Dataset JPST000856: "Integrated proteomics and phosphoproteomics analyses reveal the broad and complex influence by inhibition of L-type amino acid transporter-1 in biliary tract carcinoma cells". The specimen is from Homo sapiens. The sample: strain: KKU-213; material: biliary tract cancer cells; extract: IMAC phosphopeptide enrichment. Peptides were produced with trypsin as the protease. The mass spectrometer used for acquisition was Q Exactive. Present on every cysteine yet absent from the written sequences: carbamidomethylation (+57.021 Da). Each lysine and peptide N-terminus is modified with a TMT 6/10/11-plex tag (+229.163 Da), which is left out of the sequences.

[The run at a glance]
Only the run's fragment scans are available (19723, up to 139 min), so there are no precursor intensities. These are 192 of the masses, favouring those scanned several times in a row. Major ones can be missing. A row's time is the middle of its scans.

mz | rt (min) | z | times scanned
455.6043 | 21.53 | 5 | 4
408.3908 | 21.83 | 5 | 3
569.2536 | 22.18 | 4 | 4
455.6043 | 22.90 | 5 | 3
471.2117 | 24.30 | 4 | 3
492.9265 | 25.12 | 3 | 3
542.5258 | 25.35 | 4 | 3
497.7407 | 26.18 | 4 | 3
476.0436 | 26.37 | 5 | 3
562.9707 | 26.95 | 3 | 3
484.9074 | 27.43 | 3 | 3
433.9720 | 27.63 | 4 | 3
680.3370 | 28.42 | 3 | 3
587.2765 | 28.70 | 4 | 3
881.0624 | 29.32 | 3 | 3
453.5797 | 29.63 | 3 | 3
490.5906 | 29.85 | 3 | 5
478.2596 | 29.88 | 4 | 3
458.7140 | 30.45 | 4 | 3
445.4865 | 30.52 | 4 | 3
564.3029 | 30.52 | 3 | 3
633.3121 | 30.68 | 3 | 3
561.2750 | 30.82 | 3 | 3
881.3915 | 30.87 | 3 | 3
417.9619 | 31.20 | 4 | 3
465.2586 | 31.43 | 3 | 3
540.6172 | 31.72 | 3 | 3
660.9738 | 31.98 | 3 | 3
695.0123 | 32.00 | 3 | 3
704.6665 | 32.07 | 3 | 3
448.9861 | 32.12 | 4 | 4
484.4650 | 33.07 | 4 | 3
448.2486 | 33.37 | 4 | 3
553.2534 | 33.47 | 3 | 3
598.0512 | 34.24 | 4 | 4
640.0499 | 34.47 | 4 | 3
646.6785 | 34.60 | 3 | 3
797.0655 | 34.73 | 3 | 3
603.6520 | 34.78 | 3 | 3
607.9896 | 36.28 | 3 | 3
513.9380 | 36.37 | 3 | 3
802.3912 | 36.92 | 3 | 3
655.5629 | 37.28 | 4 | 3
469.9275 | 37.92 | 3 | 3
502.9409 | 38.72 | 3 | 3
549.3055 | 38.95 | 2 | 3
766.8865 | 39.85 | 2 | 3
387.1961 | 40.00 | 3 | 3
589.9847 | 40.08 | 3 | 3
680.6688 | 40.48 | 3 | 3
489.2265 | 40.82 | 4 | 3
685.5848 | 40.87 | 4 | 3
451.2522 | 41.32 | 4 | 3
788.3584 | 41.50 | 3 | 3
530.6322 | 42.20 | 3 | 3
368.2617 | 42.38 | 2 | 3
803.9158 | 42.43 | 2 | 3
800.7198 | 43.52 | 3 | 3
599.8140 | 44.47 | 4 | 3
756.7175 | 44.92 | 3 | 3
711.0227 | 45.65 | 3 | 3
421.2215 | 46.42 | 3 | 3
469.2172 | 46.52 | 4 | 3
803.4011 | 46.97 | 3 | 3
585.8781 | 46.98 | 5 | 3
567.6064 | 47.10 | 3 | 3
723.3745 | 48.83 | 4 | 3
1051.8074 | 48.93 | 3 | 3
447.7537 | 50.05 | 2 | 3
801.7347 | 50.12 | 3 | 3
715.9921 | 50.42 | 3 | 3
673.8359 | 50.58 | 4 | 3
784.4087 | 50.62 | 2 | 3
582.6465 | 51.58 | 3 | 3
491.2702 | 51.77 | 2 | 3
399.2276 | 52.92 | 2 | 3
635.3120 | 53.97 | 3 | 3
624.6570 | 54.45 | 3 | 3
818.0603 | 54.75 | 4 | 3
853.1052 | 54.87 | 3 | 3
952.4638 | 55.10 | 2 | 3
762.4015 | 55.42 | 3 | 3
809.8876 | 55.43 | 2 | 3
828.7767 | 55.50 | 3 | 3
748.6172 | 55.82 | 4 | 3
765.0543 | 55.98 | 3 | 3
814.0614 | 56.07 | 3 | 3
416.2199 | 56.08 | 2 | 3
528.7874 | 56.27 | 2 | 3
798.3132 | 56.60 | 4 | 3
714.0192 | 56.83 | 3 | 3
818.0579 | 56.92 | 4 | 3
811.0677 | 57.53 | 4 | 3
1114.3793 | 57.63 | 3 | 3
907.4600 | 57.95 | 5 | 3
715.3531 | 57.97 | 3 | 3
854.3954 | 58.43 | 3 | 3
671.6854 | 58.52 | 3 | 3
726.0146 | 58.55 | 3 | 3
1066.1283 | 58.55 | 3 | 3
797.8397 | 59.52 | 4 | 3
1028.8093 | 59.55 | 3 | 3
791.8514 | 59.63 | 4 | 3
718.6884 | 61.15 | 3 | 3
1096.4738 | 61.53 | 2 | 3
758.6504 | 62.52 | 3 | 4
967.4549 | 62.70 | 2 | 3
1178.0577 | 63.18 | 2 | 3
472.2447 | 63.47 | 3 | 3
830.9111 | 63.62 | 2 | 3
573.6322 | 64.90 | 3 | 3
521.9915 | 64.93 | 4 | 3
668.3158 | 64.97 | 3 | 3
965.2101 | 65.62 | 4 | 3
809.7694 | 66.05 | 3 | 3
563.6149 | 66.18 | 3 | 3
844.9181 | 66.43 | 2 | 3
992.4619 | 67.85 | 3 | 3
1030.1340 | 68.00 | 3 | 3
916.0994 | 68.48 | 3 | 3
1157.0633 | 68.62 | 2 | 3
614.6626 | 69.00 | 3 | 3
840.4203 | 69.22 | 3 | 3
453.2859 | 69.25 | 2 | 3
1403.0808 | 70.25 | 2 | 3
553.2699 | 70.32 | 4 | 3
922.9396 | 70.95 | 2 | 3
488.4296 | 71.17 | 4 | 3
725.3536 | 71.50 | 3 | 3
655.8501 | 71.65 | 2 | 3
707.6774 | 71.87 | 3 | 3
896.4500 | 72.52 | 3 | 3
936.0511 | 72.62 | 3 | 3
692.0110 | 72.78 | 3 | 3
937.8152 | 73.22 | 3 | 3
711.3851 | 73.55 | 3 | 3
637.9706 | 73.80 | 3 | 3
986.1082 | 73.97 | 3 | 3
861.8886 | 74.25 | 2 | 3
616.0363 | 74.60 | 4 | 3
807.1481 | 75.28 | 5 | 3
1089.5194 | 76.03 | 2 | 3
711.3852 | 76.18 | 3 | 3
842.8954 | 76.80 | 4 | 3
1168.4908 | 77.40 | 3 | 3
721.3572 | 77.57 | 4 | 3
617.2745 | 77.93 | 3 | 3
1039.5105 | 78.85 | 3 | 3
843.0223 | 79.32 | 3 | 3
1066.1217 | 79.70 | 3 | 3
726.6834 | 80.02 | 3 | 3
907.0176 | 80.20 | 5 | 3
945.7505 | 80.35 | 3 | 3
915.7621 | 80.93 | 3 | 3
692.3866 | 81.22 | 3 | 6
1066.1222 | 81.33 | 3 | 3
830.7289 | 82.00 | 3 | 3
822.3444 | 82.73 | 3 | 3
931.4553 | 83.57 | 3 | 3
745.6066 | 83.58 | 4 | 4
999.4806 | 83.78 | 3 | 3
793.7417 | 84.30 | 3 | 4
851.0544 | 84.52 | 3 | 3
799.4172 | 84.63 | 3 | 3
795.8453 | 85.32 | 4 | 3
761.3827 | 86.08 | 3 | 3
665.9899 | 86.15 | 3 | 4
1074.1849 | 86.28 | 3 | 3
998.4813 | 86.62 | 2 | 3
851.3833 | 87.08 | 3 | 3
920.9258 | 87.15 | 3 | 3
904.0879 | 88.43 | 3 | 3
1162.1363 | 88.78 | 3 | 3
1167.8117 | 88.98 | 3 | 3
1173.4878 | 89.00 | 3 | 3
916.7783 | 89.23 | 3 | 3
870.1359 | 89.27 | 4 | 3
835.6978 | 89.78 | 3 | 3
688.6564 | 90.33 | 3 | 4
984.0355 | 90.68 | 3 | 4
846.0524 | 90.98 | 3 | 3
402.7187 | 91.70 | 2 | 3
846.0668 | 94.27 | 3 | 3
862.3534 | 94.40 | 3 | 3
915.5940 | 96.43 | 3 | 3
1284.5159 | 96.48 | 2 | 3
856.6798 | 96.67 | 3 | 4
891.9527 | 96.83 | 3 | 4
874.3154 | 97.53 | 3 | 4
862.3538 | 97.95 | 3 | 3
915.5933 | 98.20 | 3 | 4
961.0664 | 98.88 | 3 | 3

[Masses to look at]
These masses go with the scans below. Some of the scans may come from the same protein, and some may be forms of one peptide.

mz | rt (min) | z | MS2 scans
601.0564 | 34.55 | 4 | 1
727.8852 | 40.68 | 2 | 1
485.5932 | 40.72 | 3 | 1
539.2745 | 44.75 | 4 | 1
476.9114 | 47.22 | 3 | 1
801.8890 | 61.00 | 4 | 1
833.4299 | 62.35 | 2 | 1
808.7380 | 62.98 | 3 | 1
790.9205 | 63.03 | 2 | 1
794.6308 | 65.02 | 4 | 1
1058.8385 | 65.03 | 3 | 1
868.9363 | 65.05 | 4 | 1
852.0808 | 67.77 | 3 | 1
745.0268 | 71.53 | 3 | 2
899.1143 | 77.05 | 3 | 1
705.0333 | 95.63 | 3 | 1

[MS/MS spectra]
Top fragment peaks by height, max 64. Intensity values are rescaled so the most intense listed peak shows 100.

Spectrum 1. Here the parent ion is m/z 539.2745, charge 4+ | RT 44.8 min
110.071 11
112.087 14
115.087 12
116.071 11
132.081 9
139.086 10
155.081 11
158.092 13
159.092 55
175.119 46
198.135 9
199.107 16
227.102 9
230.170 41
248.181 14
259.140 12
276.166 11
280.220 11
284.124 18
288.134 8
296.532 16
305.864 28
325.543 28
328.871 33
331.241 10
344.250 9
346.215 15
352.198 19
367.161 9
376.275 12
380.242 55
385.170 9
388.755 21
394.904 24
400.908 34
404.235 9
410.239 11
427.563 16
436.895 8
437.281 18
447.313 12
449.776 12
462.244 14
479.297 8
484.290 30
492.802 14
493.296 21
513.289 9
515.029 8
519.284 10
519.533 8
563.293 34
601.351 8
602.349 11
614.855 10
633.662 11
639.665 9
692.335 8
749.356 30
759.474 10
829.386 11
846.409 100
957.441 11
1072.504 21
Candidate: KGDRS[Phospho]PEPGQTWTR with an M+1 precursor
How sure: low, 50%
Also possible: anything else, low, 50%
Protein: Neuroblast differentiation-associated protein AHNAK (AHNAK, Q09666), if the peptide is right
Ion assignments: 112.09 (immonium R-17) | 158.09 (y1-17) | 159.09 (immonium W) | 175.12 (y1) | 230.17 (cleaved tag) | 259.14 (y2-17) | 276.17 (y2) | 284.12 (internal-EPG) | 305.86 (b4^3) | 380.24 (b3^2) | 436.90 (b7^3) | 449.78 (b4-17^2) | 462.24 (y3) | 492.80 (b5-98^2) | 563.29 (y4) | 759.47 (b3) | 957.44 (y8-17)

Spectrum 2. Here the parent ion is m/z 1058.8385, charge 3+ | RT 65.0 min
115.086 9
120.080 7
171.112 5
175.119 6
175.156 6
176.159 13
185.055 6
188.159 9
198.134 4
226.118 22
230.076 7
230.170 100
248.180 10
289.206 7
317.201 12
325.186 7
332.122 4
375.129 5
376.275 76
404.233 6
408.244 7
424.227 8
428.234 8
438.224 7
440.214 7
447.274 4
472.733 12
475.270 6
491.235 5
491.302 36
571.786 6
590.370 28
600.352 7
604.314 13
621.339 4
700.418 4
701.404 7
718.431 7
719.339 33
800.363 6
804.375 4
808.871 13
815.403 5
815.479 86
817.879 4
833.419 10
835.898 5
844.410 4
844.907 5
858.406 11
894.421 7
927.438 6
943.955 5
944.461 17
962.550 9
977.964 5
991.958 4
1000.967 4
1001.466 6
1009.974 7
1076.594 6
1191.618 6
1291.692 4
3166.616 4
Candidate: SSAEDRS[Phospho]PENTGSSVAVDNFPQVDK
How sure: high, 95%
Protein: Coiled-coil domain-containing protein 186 (CCDC186, Q7Z3E2)
Ion assignments: 120.08 (immonium F) | 171.11 (internal-VA) | 226.12 (internal-PQ) | 230.08 (internal-DN) | 230.17 (cleaved tag) | 289.21 (a1) | 317.20 (b1) | 325.19 (internal-PQV) | 376.28 (y1) | 404.23 (b2) | 408.24 (y5^2) | 438.22 (b6^2) | 440.21 (internal-PQVD) | 447.27 (a3) | 472.73 (b7-98^2) | 475.27 (b3) | 491.30 (y2) | 590.37 (y3) | 604.31 (b4) | 700.42 (y4-18) | 701.40 (y4-17) | 718.43 (y4) | 719.34 (b5) | 808.87 (b14-98^2) | 815.48 (y5) | 858.41 (b6-17) | 944.46 (b7-98) | 962.55 (y6) | 1000.97 (b18-98^2) | 1001.47 (b18-98^2 13C) | 1076.59 (y7) | 1191.62 (y8)

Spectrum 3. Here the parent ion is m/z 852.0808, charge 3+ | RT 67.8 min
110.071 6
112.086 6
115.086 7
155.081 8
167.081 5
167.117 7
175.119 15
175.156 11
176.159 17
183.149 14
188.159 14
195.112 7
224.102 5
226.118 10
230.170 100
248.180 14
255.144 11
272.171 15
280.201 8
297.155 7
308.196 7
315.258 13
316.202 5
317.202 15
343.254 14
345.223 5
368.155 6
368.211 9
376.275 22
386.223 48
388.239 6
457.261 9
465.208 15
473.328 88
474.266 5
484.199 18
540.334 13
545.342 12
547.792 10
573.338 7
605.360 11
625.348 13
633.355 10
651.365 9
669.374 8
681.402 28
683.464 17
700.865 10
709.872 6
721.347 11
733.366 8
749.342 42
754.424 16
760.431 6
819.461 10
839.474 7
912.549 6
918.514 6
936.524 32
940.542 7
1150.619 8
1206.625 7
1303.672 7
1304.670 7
Candidate: SS[Phospho]PPAPPLPPGSGS[Phospho]PGTPQALPR
How sure: high, 90%
Also possible: SS[Phospho]PPAPPLPPGS[Phospho]GSPGTPQALPR, very low, 10%
Positional isomers that this scan does not fully resolve.
Protein: SH3 domain-binding protein 1 (SH3BP1, Q9Y3L3)
Ion assignments, taking the likeliest candidate: 112.09 (immonium R-17) | 175.12 (y1) | 230.17 (cleaved tag) | 255.14 (y2-17) | 272.17 (y2) | 297.16 (internal-PQA) | 308.20 (internal-PPL) | 317.20 (b1) | 386.22 (b2-98) | 484.20 (b2) | 573.34 (internal-PPAPPL) | 651.37 (b5-98) | 681.40 (y6) | 700.87 (y15-98^2) | 721.35 (a5) | 749.34 (b5) | 839.47 (y8) | 918.51 (y9-18) | 936.52 (y9) | 1206.63 (y13-98) | 1303.67 (y14-98) | 1304.67 (y14-98 13C)

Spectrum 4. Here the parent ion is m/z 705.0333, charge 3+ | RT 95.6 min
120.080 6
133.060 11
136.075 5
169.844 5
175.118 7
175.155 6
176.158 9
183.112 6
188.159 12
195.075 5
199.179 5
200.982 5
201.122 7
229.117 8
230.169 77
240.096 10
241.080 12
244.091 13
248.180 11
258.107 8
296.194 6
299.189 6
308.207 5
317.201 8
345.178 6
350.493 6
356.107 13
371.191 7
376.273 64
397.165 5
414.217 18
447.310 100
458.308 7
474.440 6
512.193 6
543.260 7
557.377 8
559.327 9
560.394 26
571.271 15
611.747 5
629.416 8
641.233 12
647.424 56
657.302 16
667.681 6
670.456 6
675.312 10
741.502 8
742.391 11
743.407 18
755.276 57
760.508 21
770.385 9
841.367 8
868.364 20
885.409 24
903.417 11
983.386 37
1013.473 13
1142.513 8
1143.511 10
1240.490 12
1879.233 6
Candidate: S[Phospho]DENLDQELLSLAK
How sure: very high, 99%
Protein: RNA polymerase-associated protein RTF1 homolog (RTF1, Q92541)
Ion assignments: 183.11 (internal-LS-18) | 201.12 (internal-LS) | 229.12 (internal-LD) | 230.17 (cleaved tag) | 240.10 (internal-QE-18) | 244.09 (internal-EN) | 258.11 (internal-QE) | 371.19 (internal-QEL) | 376.27 (y1) | 397.17 (b1) | 414.22 (b2-98) | 447.31 (y2) | 512.19 (b2) | 543.26 (b3-98) | 560.39 (y3) | 629.42 (y4-18) | 641.23 (b3) | 647.42 (y4) | 657.30 (b4-98) | 755.28 (b4) | 760.51 (y5) | 770.39 (b5-98) | 868.36 (b5) | 885.41 (b6-98) | 983.39 (b6) | 1013.47 (b7-98) | 1142.51 (b8-98) | 1143.51 (b8-98 13C) | 1240.49 (b8)

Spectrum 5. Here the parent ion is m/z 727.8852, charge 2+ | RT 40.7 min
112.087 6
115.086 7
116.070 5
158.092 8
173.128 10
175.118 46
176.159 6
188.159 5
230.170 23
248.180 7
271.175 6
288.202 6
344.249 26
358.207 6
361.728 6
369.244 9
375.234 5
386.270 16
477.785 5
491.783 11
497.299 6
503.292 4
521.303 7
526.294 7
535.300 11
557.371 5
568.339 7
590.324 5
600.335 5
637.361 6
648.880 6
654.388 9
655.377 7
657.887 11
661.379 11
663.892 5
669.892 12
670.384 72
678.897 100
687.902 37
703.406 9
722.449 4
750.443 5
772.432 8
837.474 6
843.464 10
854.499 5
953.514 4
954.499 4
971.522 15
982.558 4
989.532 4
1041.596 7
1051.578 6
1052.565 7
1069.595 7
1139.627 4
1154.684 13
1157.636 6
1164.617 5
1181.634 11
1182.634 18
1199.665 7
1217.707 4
Candidate: RQAS[Phospho]LSQSIR
How sure: very high, 98%
Protein: Inactive rhomboid protein 2 (RHBDF2, Q6PJF5)
Ion assignments: 112.09 (immonium R-17) | 158.09 (y1-17) | 175.12 (y1) | 230.17 (cleaved tag) | 271.18 (y2-17) | 288.20 (y2) | 358.21 (y3-17) | 375.23 (y3) | 386.27 (b1) | 491.78 (b7-98^2) | 497.30 (b2-17) | 503.29 (y4) | 535.30 (b8-98^2) | 557.37 (a3) | 568.34 (b3-17) | 590.32 (y5) | 654.39 (b4-98) | 678.90 (prec-98^2) | 703.41 (y6) | 772.43 (y7-98) | 843.46 (y8-98) | 854.50 (b6-98) | 971.52 (y9-98) | 982.56 (b7-98) | 1069.60 (b8-98)

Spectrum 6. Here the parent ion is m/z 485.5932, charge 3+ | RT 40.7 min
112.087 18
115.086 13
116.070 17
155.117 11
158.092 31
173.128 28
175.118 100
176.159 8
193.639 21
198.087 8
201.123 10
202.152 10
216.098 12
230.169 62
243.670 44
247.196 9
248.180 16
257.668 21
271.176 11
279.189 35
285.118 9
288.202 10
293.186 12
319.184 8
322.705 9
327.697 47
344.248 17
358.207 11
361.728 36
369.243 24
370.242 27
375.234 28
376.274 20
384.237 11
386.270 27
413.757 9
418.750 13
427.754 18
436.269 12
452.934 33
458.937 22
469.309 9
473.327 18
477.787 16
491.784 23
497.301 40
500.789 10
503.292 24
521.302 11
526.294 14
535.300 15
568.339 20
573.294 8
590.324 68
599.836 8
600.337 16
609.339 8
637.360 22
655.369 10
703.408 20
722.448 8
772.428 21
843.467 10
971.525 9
Same neutral mass as scan 5, in a different charge state and at about the same time. Shared peaks include that scan's b1, y1, y2, y3, y4, y5 and y6.
Candidate: RQAS[Phospho]LSQSIR
How sure: very high, 99%
Protein: Inactive rhomboid protein 2 (RHBDF2, Q6PJF5)
Ion assignments: 112.09 (immonium R-17) | 158.09 (y1-17) | 173.13 (internal-LS-28) | 175.12 (y1) | 193.64 (b1^2) | 198.09 (internal-SQ-18) | 201.12 (internal-LS) | 216.10 (internal-SQ) | 230.17 (cleaved tag) | 257.67 (b2^2) | 271.18 (y2-17) | 288.20 (y2) | 293.19 (b3^2) | 327.70 (b4-98^2) | 358.21 (y3-17) | 375.23 (y3) | 384.24 (b5-98^2) | 386.27 (b1) | 427.75 (b6-98^2) | 452.93 (prec-98^3) | 491.78 (b7-98^2) | 497.30 (b2-17) | 503.29 (y4) | 535.30 (b8-98^2) | 568.34 (b3-17) | 573.29 (y5-17) | 590.32 (y5) | 703.41 (y6) | 772.43 (y7-98) | 843.47 (y8-98) | 971.53 (y9-98)

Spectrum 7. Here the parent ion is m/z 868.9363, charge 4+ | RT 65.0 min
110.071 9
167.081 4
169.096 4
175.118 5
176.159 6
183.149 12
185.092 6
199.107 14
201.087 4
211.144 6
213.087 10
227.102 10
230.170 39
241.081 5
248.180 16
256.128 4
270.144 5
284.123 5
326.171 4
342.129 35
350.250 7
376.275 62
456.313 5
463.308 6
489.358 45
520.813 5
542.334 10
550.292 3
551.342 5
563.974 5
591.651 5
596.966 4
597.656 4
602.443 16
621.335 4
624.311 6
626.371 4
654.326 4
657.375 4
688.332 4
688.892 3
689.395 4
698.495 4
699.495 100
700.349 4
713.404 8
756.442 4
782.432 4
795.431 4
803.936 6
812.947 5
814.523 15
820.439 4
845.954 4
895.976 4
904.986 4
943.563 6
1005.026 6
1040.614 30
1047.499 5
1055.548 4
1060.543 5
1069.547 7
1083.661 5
Candidate: RKVS[Phospho]GDSSHTET[Phospho]TAEEVPEDPLLK
How sure: very low, 25%
Also possible: RKVS[Phospho]GDSSHTETT[Phospho]AEEVPEDPLLK, very low, 25%; RKVS[Phospho]GDSS[Phospho]HTETTAEEVPEDPLLK, very low, 10%; RKVS[Phospho]GDS[Phospho]SHTETTAEEVPEDPLLK, very low, 10%; anything else, very low, 30%
Positional isomers that this scan does not fully resolve.
Protein: BCL-6 corepressor (BCOR, Q6W2J9), if the peptide is right
Ion assignments, taking the likeliest candidate: 110.07 (immonium H) | 183.15 (internal-PL-28) | 185.09 (internal-DP-28) | 199.11 (internal-PE-28) | 201.09 (internal-AE) | 211.14 (internal-PL) | 213.09 (internal-DP) | 227.10 (internal-PE) | 230.17 (cleaved tag) | 326.17 (internal-EVP) | 342.13 (internal-PED) | 350.25 (y4^2) | 376.28 (y1) | 456.31 (b4-98^2) | 489.36 (y2) | 520.81 (y7^2) | 542.33 (b6-98^2) | 602.44 (y3) | 699.50 (y4) | 812.95 (b11-98^2) | 814.52 (y5) | 943.56 (y6) | 1040.61 (y7) | 1083.66 (b6-98)

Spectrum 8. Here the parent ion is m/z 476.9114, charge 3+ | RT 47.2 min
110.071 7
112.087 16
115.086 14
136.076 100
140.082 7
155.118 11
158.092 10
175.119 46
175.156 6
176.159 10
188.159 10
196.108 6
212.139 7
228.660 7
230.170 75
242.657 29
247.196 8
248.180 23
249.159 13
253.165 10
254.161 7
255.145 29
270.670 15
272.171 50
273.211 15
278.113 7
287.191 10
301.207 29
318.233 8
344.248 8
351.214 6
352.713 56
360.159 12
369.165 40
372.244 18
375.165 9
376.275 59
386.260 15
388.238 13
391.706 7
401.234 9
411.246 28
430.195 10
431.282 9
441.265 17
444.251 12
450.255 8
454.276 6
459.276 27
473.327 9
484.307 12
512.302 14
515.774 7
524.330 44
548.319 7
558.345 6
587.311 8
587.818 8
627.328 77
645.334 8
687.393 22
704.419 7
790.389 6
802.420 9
Candidate: AAS[Phospho]ADYLRPR
How sure: very high, 99%
Protein: Eukaryotic translation initiation factor 4E transporter (EIF4ENIF1, Q9NRA8)
Ion assignments: 112.09 (immonium R-17) | 136.08 (immonium Y) | 158.09 (y1-17) | 175.12 (y1) | 230.17 (cleaved tag) | 254.16 (y2-18) | 255.15 (y2-17) | 272.17 (y2) | 273.21 (a1) | 301.21 (b1) | 344.25 (a2) | 352.71 (y5^2) | 372.24 (b2) | 411.25 (y3-17) | 441.27 (b3-98) | 444.25 (prec-98^3) | 512.30 (b4-98) | 515.77 (y9-98^2) | 524.33 (y4-17) | 627.33 (b5-98) | 687.39 (y5-17) | 704.42 (y5) | 790.39 (b6-98) | 802.42 (y6-17)

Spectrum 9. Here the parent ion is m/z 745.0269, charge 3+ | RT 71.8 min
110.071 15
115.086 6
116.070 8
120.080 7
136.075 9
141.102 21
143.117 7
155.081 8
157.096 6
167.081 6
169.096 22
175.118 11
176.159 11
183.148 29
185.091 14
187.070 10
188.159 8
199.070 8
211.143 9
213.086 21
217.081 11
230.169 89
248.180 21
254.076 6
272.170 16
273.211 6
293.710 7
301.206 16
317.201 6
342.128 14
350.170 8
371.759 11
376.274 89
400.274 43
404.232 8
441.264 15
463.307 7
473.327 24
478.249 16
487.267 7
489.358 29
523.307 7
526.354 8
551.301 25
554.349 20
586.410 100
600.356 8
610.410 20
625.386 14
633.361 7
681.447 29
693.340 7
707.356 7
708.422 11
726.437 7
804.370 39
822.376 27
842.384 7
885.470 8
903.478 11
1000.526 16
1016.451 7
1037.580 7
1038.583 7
Candidate: SSFSS[Phospho]DPDESEGIPLK
How sure: low, 50%
Also possible: SSFS[Phospho]SDPDESEGIPLK, low, 45%
Positional isomers that this scan does not fully resolve.
Protein: Isoform Short of Proliferation marker protein Ki-67 (MKI67, P46013-2)
Ion assignments, taking the likeliest candidate: 120.08 (immonium F) | 230.17 (cleaved tag) | 293.71 (y3^2) | 317.20 (b1) | 342.13 (internal-PDE) | 376.27 (y1) | 404.23 (b2) | 489.36 (y2) | 523.31 (a3) | 551.30 (b3) | 586.41 (y3) | 707.36 (b5-98) | 822.38 (b6-98)

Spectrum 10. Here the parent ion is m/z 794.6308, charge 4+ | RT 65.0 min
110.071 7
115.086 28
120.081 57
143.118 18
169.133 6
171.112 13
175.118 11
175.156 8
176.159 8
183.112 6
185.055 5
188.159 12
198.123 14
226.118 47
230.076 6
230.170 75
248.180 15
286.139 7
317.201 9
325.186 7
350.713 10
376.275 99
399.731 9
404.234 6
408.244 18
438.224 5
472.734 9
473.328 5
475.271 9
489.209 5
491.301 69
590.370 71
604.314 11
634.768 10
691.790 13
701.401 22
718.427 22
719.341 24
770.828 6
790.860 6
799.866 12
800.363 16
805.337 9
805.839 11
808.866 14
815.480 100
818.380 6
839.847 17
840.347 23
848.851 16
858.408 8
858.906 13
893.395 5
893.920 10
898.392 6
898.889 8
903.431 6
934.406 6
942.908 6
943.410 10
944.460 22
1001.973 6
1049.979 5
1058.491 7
Candidate: SSAEDRS[Phospho]PENTGSSVAVDNFPQVDK with an M+1 precursor
How sure: moderate, 80%
Also possible: SSAEDRS[Phospho]PENTGSSVAVDN[Deamidated]FPQVDK, very low, 20%
Either deamidation, or the instrument picked a heavier isotope.
Protein: Coiled-coil domain-containing protein 186 (CCDC186, Q7Z3E2)
Ion assignments, taking the likeliest candidate: 120.08 (immonium F) | 143.12 (internal-VA-28) | 171.11 (internal-VA) | 198.12 (internal-PQ-28) | 226.12 (internal-PQ) | 230.08 (internal-DN) | 230.17 (cleaved tag) | 286.14 (internal-AVD) | 317.20 (b1) | 325.19 (internal-PQV) | 350.71 (y4-18^2) | 376.28 (y1) | 399.73 (y5-17^2) | 404.23 (b2) | 408.24 (y5^2) | 438.22 (b6^2) | 472.73 (b7-98^2) | 475.27 (b3) | 491.30 (y2) | 590.37 (y3) | 604.31 (b4) | 634.77 (b9^2) | 691.79 (b10^2) | 701.40 (y4-17) | 718.43 (y4) | 719.34 (b5) | 770.83 (b12^2) | 805.34 (b13-18^2) | 805.84 (b13-18^2 13C) | 808.87 (b14-98^2) | 815.48 (y5) | 848.85 (b14-18^2) | 858.41 (b6-17) | 893.92 (b16-98^2) | 898.39 (b15-18^2) | 898.89 (b15-18^2 13C) | 942.91 (b16^2) | 943.41 (b16^2 13C) | 944.46 (b7-98)

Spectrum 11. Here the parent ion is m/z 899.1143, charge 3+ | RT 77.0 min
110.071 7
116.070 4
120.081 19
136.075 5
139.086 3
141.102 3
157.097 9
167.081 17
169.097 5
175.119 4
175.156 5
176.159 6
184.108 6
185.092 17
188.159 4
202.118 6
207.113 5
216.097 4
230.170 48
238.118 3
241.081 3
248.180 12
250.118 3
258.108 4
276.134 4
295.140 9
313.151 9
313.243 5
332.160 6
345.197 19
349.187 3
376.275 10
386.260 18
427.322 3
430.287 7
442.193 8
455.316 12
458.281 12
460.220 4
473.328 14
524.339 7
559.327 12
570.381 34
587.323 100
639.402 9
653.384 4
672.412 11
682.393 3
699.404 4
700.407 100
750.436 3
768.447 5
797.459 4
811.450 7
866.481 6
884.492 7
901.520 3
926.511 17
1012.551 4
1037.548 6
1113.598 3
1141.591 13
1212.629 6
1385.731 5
Candidate: DLELPSQEAPSFQGTES[Phospho]PKP
How sure: high, 95%
Protein: Inactive rhomboid protein 2 (RHBDF2, Q6PJF5)
Ion assignments: 116.07 (y1) | 120.08 (immonium F) | 141.10 (internal-AP-28) | 157.10 (internal-PS-28) | 167.08 (internal-PS-18) | 169.10 (internal-AP) | 185.09 (internal-PS) | 216.10 (internal-SQ) | 230.17 (cleaved tag) | 258.11 (internal-QE) | 276.13 (internal-FQ) | 295.14 (internal-PSQ-18) | 313.15 (internal-PSQ) | 332.16 (internal-PSF) | 345.20 (b1) | 430.29 (a2) | 442.19 (internal-PSQE) | 455.32 (y2-18) | 458.28 (b2) | 460.22 (internal-PSFQ) | 473.33 (y2) | 559.33 (a3) | 570.38 (y3) | 587.32 (b3) | 639.40 (y4-98) | 672.41 (a4) | 682.39 (b4-18) | 700.41 (b4) | 768.45 (y5-98) | 797.46 (b5) | 866.48 (b6-18) | 884.49 (b6) | 926.51 (y7-98) | 1012.55 (b7) | 1113.60 (a8) | 1141.59 (b8) | 1212.63 (b9) | 1385.73 (y11-98)

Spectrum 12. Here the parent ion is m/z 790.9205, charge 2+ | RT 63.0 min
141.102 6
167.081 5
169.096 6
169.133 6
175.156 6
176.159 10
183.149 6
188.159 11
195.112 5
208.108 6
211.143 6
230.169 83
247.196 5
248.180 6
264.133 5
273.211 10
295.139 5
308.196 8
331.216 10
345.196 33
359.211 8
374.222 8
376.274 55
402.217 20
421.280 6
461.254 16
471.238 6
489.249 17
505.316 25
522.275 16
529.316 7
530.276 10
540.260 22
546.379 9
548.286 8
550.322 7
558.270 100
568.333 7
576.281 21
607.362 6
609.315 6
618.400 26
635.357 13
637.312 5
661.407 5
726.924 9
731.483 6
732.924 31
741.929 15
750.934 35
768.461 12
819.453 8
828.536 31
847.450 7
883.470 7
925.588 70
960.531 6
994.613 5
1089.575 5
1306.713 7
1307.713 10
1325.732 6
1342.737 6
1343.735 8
Candidate: DGSS[Phospho]PPLLEK
How sure: very high, 99%
Protein: BCL-6 corepressor (BCOR, Q6W2J9)
Ion assignments: 183.15 (internal-PL-28) | 195.11 (internal-PP) | 211.14 (internal-PL) | 230.17 (cleaved tag) | 308.20 (internal-PPL) | 345.20 (b1) | 374.22 (a2) | 376.27 (y1) | 402.22 (b2) | 421.28 (internal-PPLL) | 461.25 (a3) | 471.24 (b3-18) | 489.25 (b3) | 505.32 (y2) | 550.32 (internal-PPLLE) | 558.27 (b4-98) | 618.40 (y3) | 731.48 (y4) | 741.93 (prec-98^2) | 828.54 (y5) | 925.59 (y6) | 994.61 (y7-98)

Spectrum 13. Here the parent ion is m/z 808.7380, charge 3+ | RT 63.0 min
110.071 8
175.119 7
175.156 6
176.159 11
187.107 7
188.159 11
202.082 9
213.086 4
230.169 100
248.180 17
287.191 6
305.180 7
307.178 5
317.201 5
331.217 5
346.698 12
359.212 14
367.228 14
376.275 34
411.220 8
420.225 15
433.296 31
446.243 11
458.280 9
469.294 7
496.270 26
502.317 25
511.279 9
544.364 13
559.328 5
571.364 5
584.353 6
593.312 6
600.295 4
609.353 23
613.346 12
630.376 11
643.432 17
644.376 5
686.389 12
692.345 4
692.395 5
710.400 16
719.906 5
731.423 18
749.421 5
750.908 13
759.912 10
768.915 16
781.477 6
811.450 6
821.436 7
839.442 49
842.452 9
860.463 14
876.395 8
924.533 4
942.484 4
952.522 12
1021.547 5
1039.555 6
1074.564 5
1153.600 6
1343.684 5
Candidate: HELTEISNVDVETQS[Phospho]GK
How sure: very high, 99%
Protein: Neuroblast differentiation-associated protein AHNAK (AHNAK, Q09666)
Ion assignments: 110.07 (immonium H) | 202.08 (internal-SN) | 230.17 (cleaved tag) | 305.18 (b3^2) | 346.70 (b4-18^2) | 367.23 (b1) | 376.28 (y1) | 411.22 (b5-18^2) | 420.23 (b5^2) | 433.30 (y2) | 496.27 (b2) | 502.32 (y3-98) | 511.28 (b7-18^2) | 600.30 (y3) | 609.35 (b3) | 630.38 (y4-98) | 692.40 (b4-18) | 710.40 (b4) | 731.42 (y5-98) | 811.45 (a5) | 821.44 (b5-18) | 839.44 (b5) | 860.46 (y6-98) | 924.53 (a6) | 952.52 (b6) | 1021.55 (b7-18) | 1039.56 (b7) | 1074.56 (y8-98) | 1153.60 (b8)

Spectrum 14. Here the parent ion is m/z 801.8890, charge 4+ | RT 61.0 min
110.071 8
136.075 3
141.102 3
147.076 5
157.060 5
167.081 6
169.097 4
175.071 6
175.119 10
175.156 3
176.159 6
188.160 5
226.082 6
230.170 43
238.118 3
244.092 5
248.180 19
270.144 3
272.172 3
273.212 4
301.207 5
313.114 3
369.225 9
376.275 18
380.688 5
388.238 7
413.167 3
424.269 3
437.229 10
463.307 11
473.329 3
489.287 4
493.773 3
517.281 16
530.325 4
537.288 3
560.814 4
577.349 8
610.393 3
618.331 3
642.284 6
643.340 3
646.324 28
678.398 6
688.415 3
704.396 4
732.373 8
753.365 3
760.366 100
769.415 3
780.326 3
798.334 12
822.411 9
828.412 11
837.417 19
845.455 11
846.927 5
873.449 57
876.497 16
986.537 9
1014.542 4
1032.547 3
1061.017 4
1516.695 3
Candidate: ASEENLLSSSSVPSADRDSS[Phospho]PTTNSK
How sure: moderate, 70%
Also possible: ASEENLLSSSSVPSADRDS[Phospho]SPTTNSK, very low, 15%; ASEENLLSSSSVPS[Phospho]ADRDSSPTTNSK, very low, 10%
Positional isomers that this scan does not fully resolve.
Protein: Eukaryotic translation initiation factor 4E transporter (EIF4ENIF1, Q9NRA8)
Ion assignments, taking the likeliest candidate: 147.08 (internal-SS-28) | 157.06 (internal-SS-18) | 175.07 (internal-SS) | 226.08 (internal-EN-18) | 230.17 (cleaved tag) | 244.09 (internal-EN) | 273.21 (a1) | 301.21 (b1) | 376.28 (y1) | 388.24 (b2) | 463.31 (y2) | 489.29 (a3) | 517.28 (b3) | 577.35 (y3) | 618.33 (a4) | 642.28 (internal-PSADRD) | 646.32 (b4) | 678.40 (y4) | 732.37 (a5) | 760.37 (b5) | 837.42 (y14-98^2) | 845.46 (a6) | 873.45 (b6) | 876.50 (y6) | 986.54 (b7) | 1032.55 (y8-98) | 1061.02 (y19-98^2) | 1516.70 (y11)

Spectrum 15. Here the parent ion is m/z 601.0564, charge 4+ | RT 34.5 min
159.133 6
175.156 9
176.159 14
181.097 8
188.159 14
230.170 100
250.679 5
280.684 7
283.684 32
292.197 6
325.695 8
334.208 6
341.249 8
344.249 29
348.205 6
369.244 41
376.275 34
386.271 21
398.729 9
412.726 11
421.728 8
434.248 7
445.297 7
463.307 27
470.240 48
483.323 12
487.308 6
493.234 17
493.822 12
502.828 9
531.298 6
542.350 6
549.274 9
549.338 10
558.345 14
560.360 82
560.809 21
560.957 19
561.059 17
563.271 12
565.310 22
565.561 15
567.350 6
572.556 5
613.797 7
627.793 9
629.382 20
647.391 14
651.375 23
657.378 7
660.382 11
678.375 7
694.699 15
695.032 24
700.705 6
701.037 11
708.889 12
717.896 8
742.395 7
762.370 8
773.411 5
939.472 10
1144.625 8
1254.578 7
Candidate: ESPAAGPRY[Phospho]SEEGLSPSK with an M+1 precursor
How sure: very low, 35%
Also possible: anything else, moderate, 65%
Ion assignments: 230.17 (cleaved tag) | 280.68 (y3^2) | 376.28 (y1) | 445.30 (y2-18) | 463.31 (y2) | 542.35 (y3-18) | 560.36 (y3) | 629.38 (y4-18) | 647.39 (y4) | 742.40 (b6)

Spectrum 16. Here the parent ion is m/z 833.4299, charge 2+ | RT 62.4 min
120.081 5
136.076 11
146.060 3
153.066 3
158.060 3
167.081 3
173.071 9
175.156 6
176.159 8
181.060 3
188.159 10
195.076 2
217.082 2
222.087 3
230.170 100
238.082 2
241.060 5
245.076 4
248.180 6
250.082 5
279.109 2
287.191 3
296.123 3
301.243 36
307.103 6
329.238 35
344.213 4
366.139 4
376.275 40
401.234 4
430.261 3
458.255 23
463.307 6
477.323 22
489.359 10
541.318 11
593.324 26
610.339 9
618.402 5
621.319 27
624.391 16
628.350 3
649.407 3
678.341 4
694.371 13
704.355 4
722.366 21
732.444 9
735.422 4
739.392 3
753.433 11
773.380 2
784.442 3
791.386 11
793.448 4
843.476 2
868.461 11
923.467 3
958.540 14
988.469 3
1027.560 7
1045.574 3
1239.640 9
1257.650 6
Candidate: VPDS[Phospho]PENELK
How sure: very high, 99%
Protein: InaD-like protein (PATJ, Q8NI35)
Ion assignments: 230.17 (cleaved tag) | 301.24 (a1) | 329.24 (b1) | 376.28 (y1) | 489.36 (y2) | 541.32 (b3) | 610.34 (b4-98) | 618.40 (y3) | 732.44 (y4) | 784.44 (prec-98^2) | 843.48 (y5-18) | 958.54 (y6) | 1027.56 (y7-98) | 1239.64 (y9-98)

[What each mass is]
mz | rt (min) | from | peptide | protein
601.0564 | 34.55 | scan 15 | ESPAAGPRY[Phospho]SEEGLSPSK with an M+1 precursor (only a guess) | -
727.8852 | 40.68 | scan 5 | RQAS[Phospho]LSQSIR | RHBDF2
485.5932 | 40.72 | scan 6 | RQAS[Phospho]LSQSIR | RHBDF2
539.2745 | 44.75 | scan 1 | KGDRS[Phospho]PEPGQTWTR with an M+1 precursor (only a guess) | AHNAK, if the peptide is right
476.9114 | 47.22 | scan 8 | AAS[Phospho]ADYLRPR | EIF4ENIF1
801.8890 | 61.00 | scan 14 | ASEENLLSSSSVPSADRDSS[Phospho]PTTNSK (site uncertain) | EIF4ENIF1
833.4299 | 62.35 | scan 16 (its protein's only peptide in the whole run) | VPDS[Phospho]PENELK | PATJ (rests on one peptide)
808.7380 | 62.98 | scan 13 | HELTEISNVDVETQS[Phospho]GK | AHNAK
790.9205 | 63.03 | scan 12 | DGSS[Phospho]PPLLEK | BCOR
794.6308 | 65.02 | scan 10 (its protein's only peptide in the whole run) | SSAEDRS[Phospho]PENTGSSVAVDNFPQVDK with an M+1 precursor (uncertain) | CCDC186 (rests on one peptide)
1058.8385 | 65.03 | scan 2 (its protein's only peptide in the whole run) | SSAEDRS[Phospho]PENTGSSVAVDNFPQVDK | CCDC186 (rests on one peptide)
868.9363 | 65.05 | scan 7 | RKVS[Phospho]GDSSHTET[Phospho]TAEEVPEDPLLK (only a guess) | BCOR, if the peptide is right
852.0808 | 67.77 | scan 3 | SS[Phospho]PPAPPLPPGSGS[Phospho]PGTPQALPR (site uncertain) | SH3BP1
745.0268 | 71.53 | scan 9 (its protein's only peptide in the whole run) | SSFSS[Phospho]DPDESEGIPLK (site uncertain) | MKI67 (rests on one peptide)
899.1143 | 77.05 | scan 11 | DLELPSQEAPSFQGTES[Phospho]PKP | RHBDF2
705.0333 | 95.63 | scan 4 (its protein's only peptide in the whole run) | S[Phospho]DENLDQELLSLAK | RTF1 (rests on one peptide)

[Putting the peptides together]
- Scans 5, 6 and 11: 2 peptides of Inactive rhomboid protein 2 (RHBDF2, Q6PJF5). These scans cover residues 110-119 and 161-180 of its 856 residues.
- Scans 8 and 14: 2 peptides of Eukaryotic translation initiation factor 4E transporter (EIF4ENIF1, Q9NRA8). These scans cover residues 575-584 and 733-758 of its 985 residues.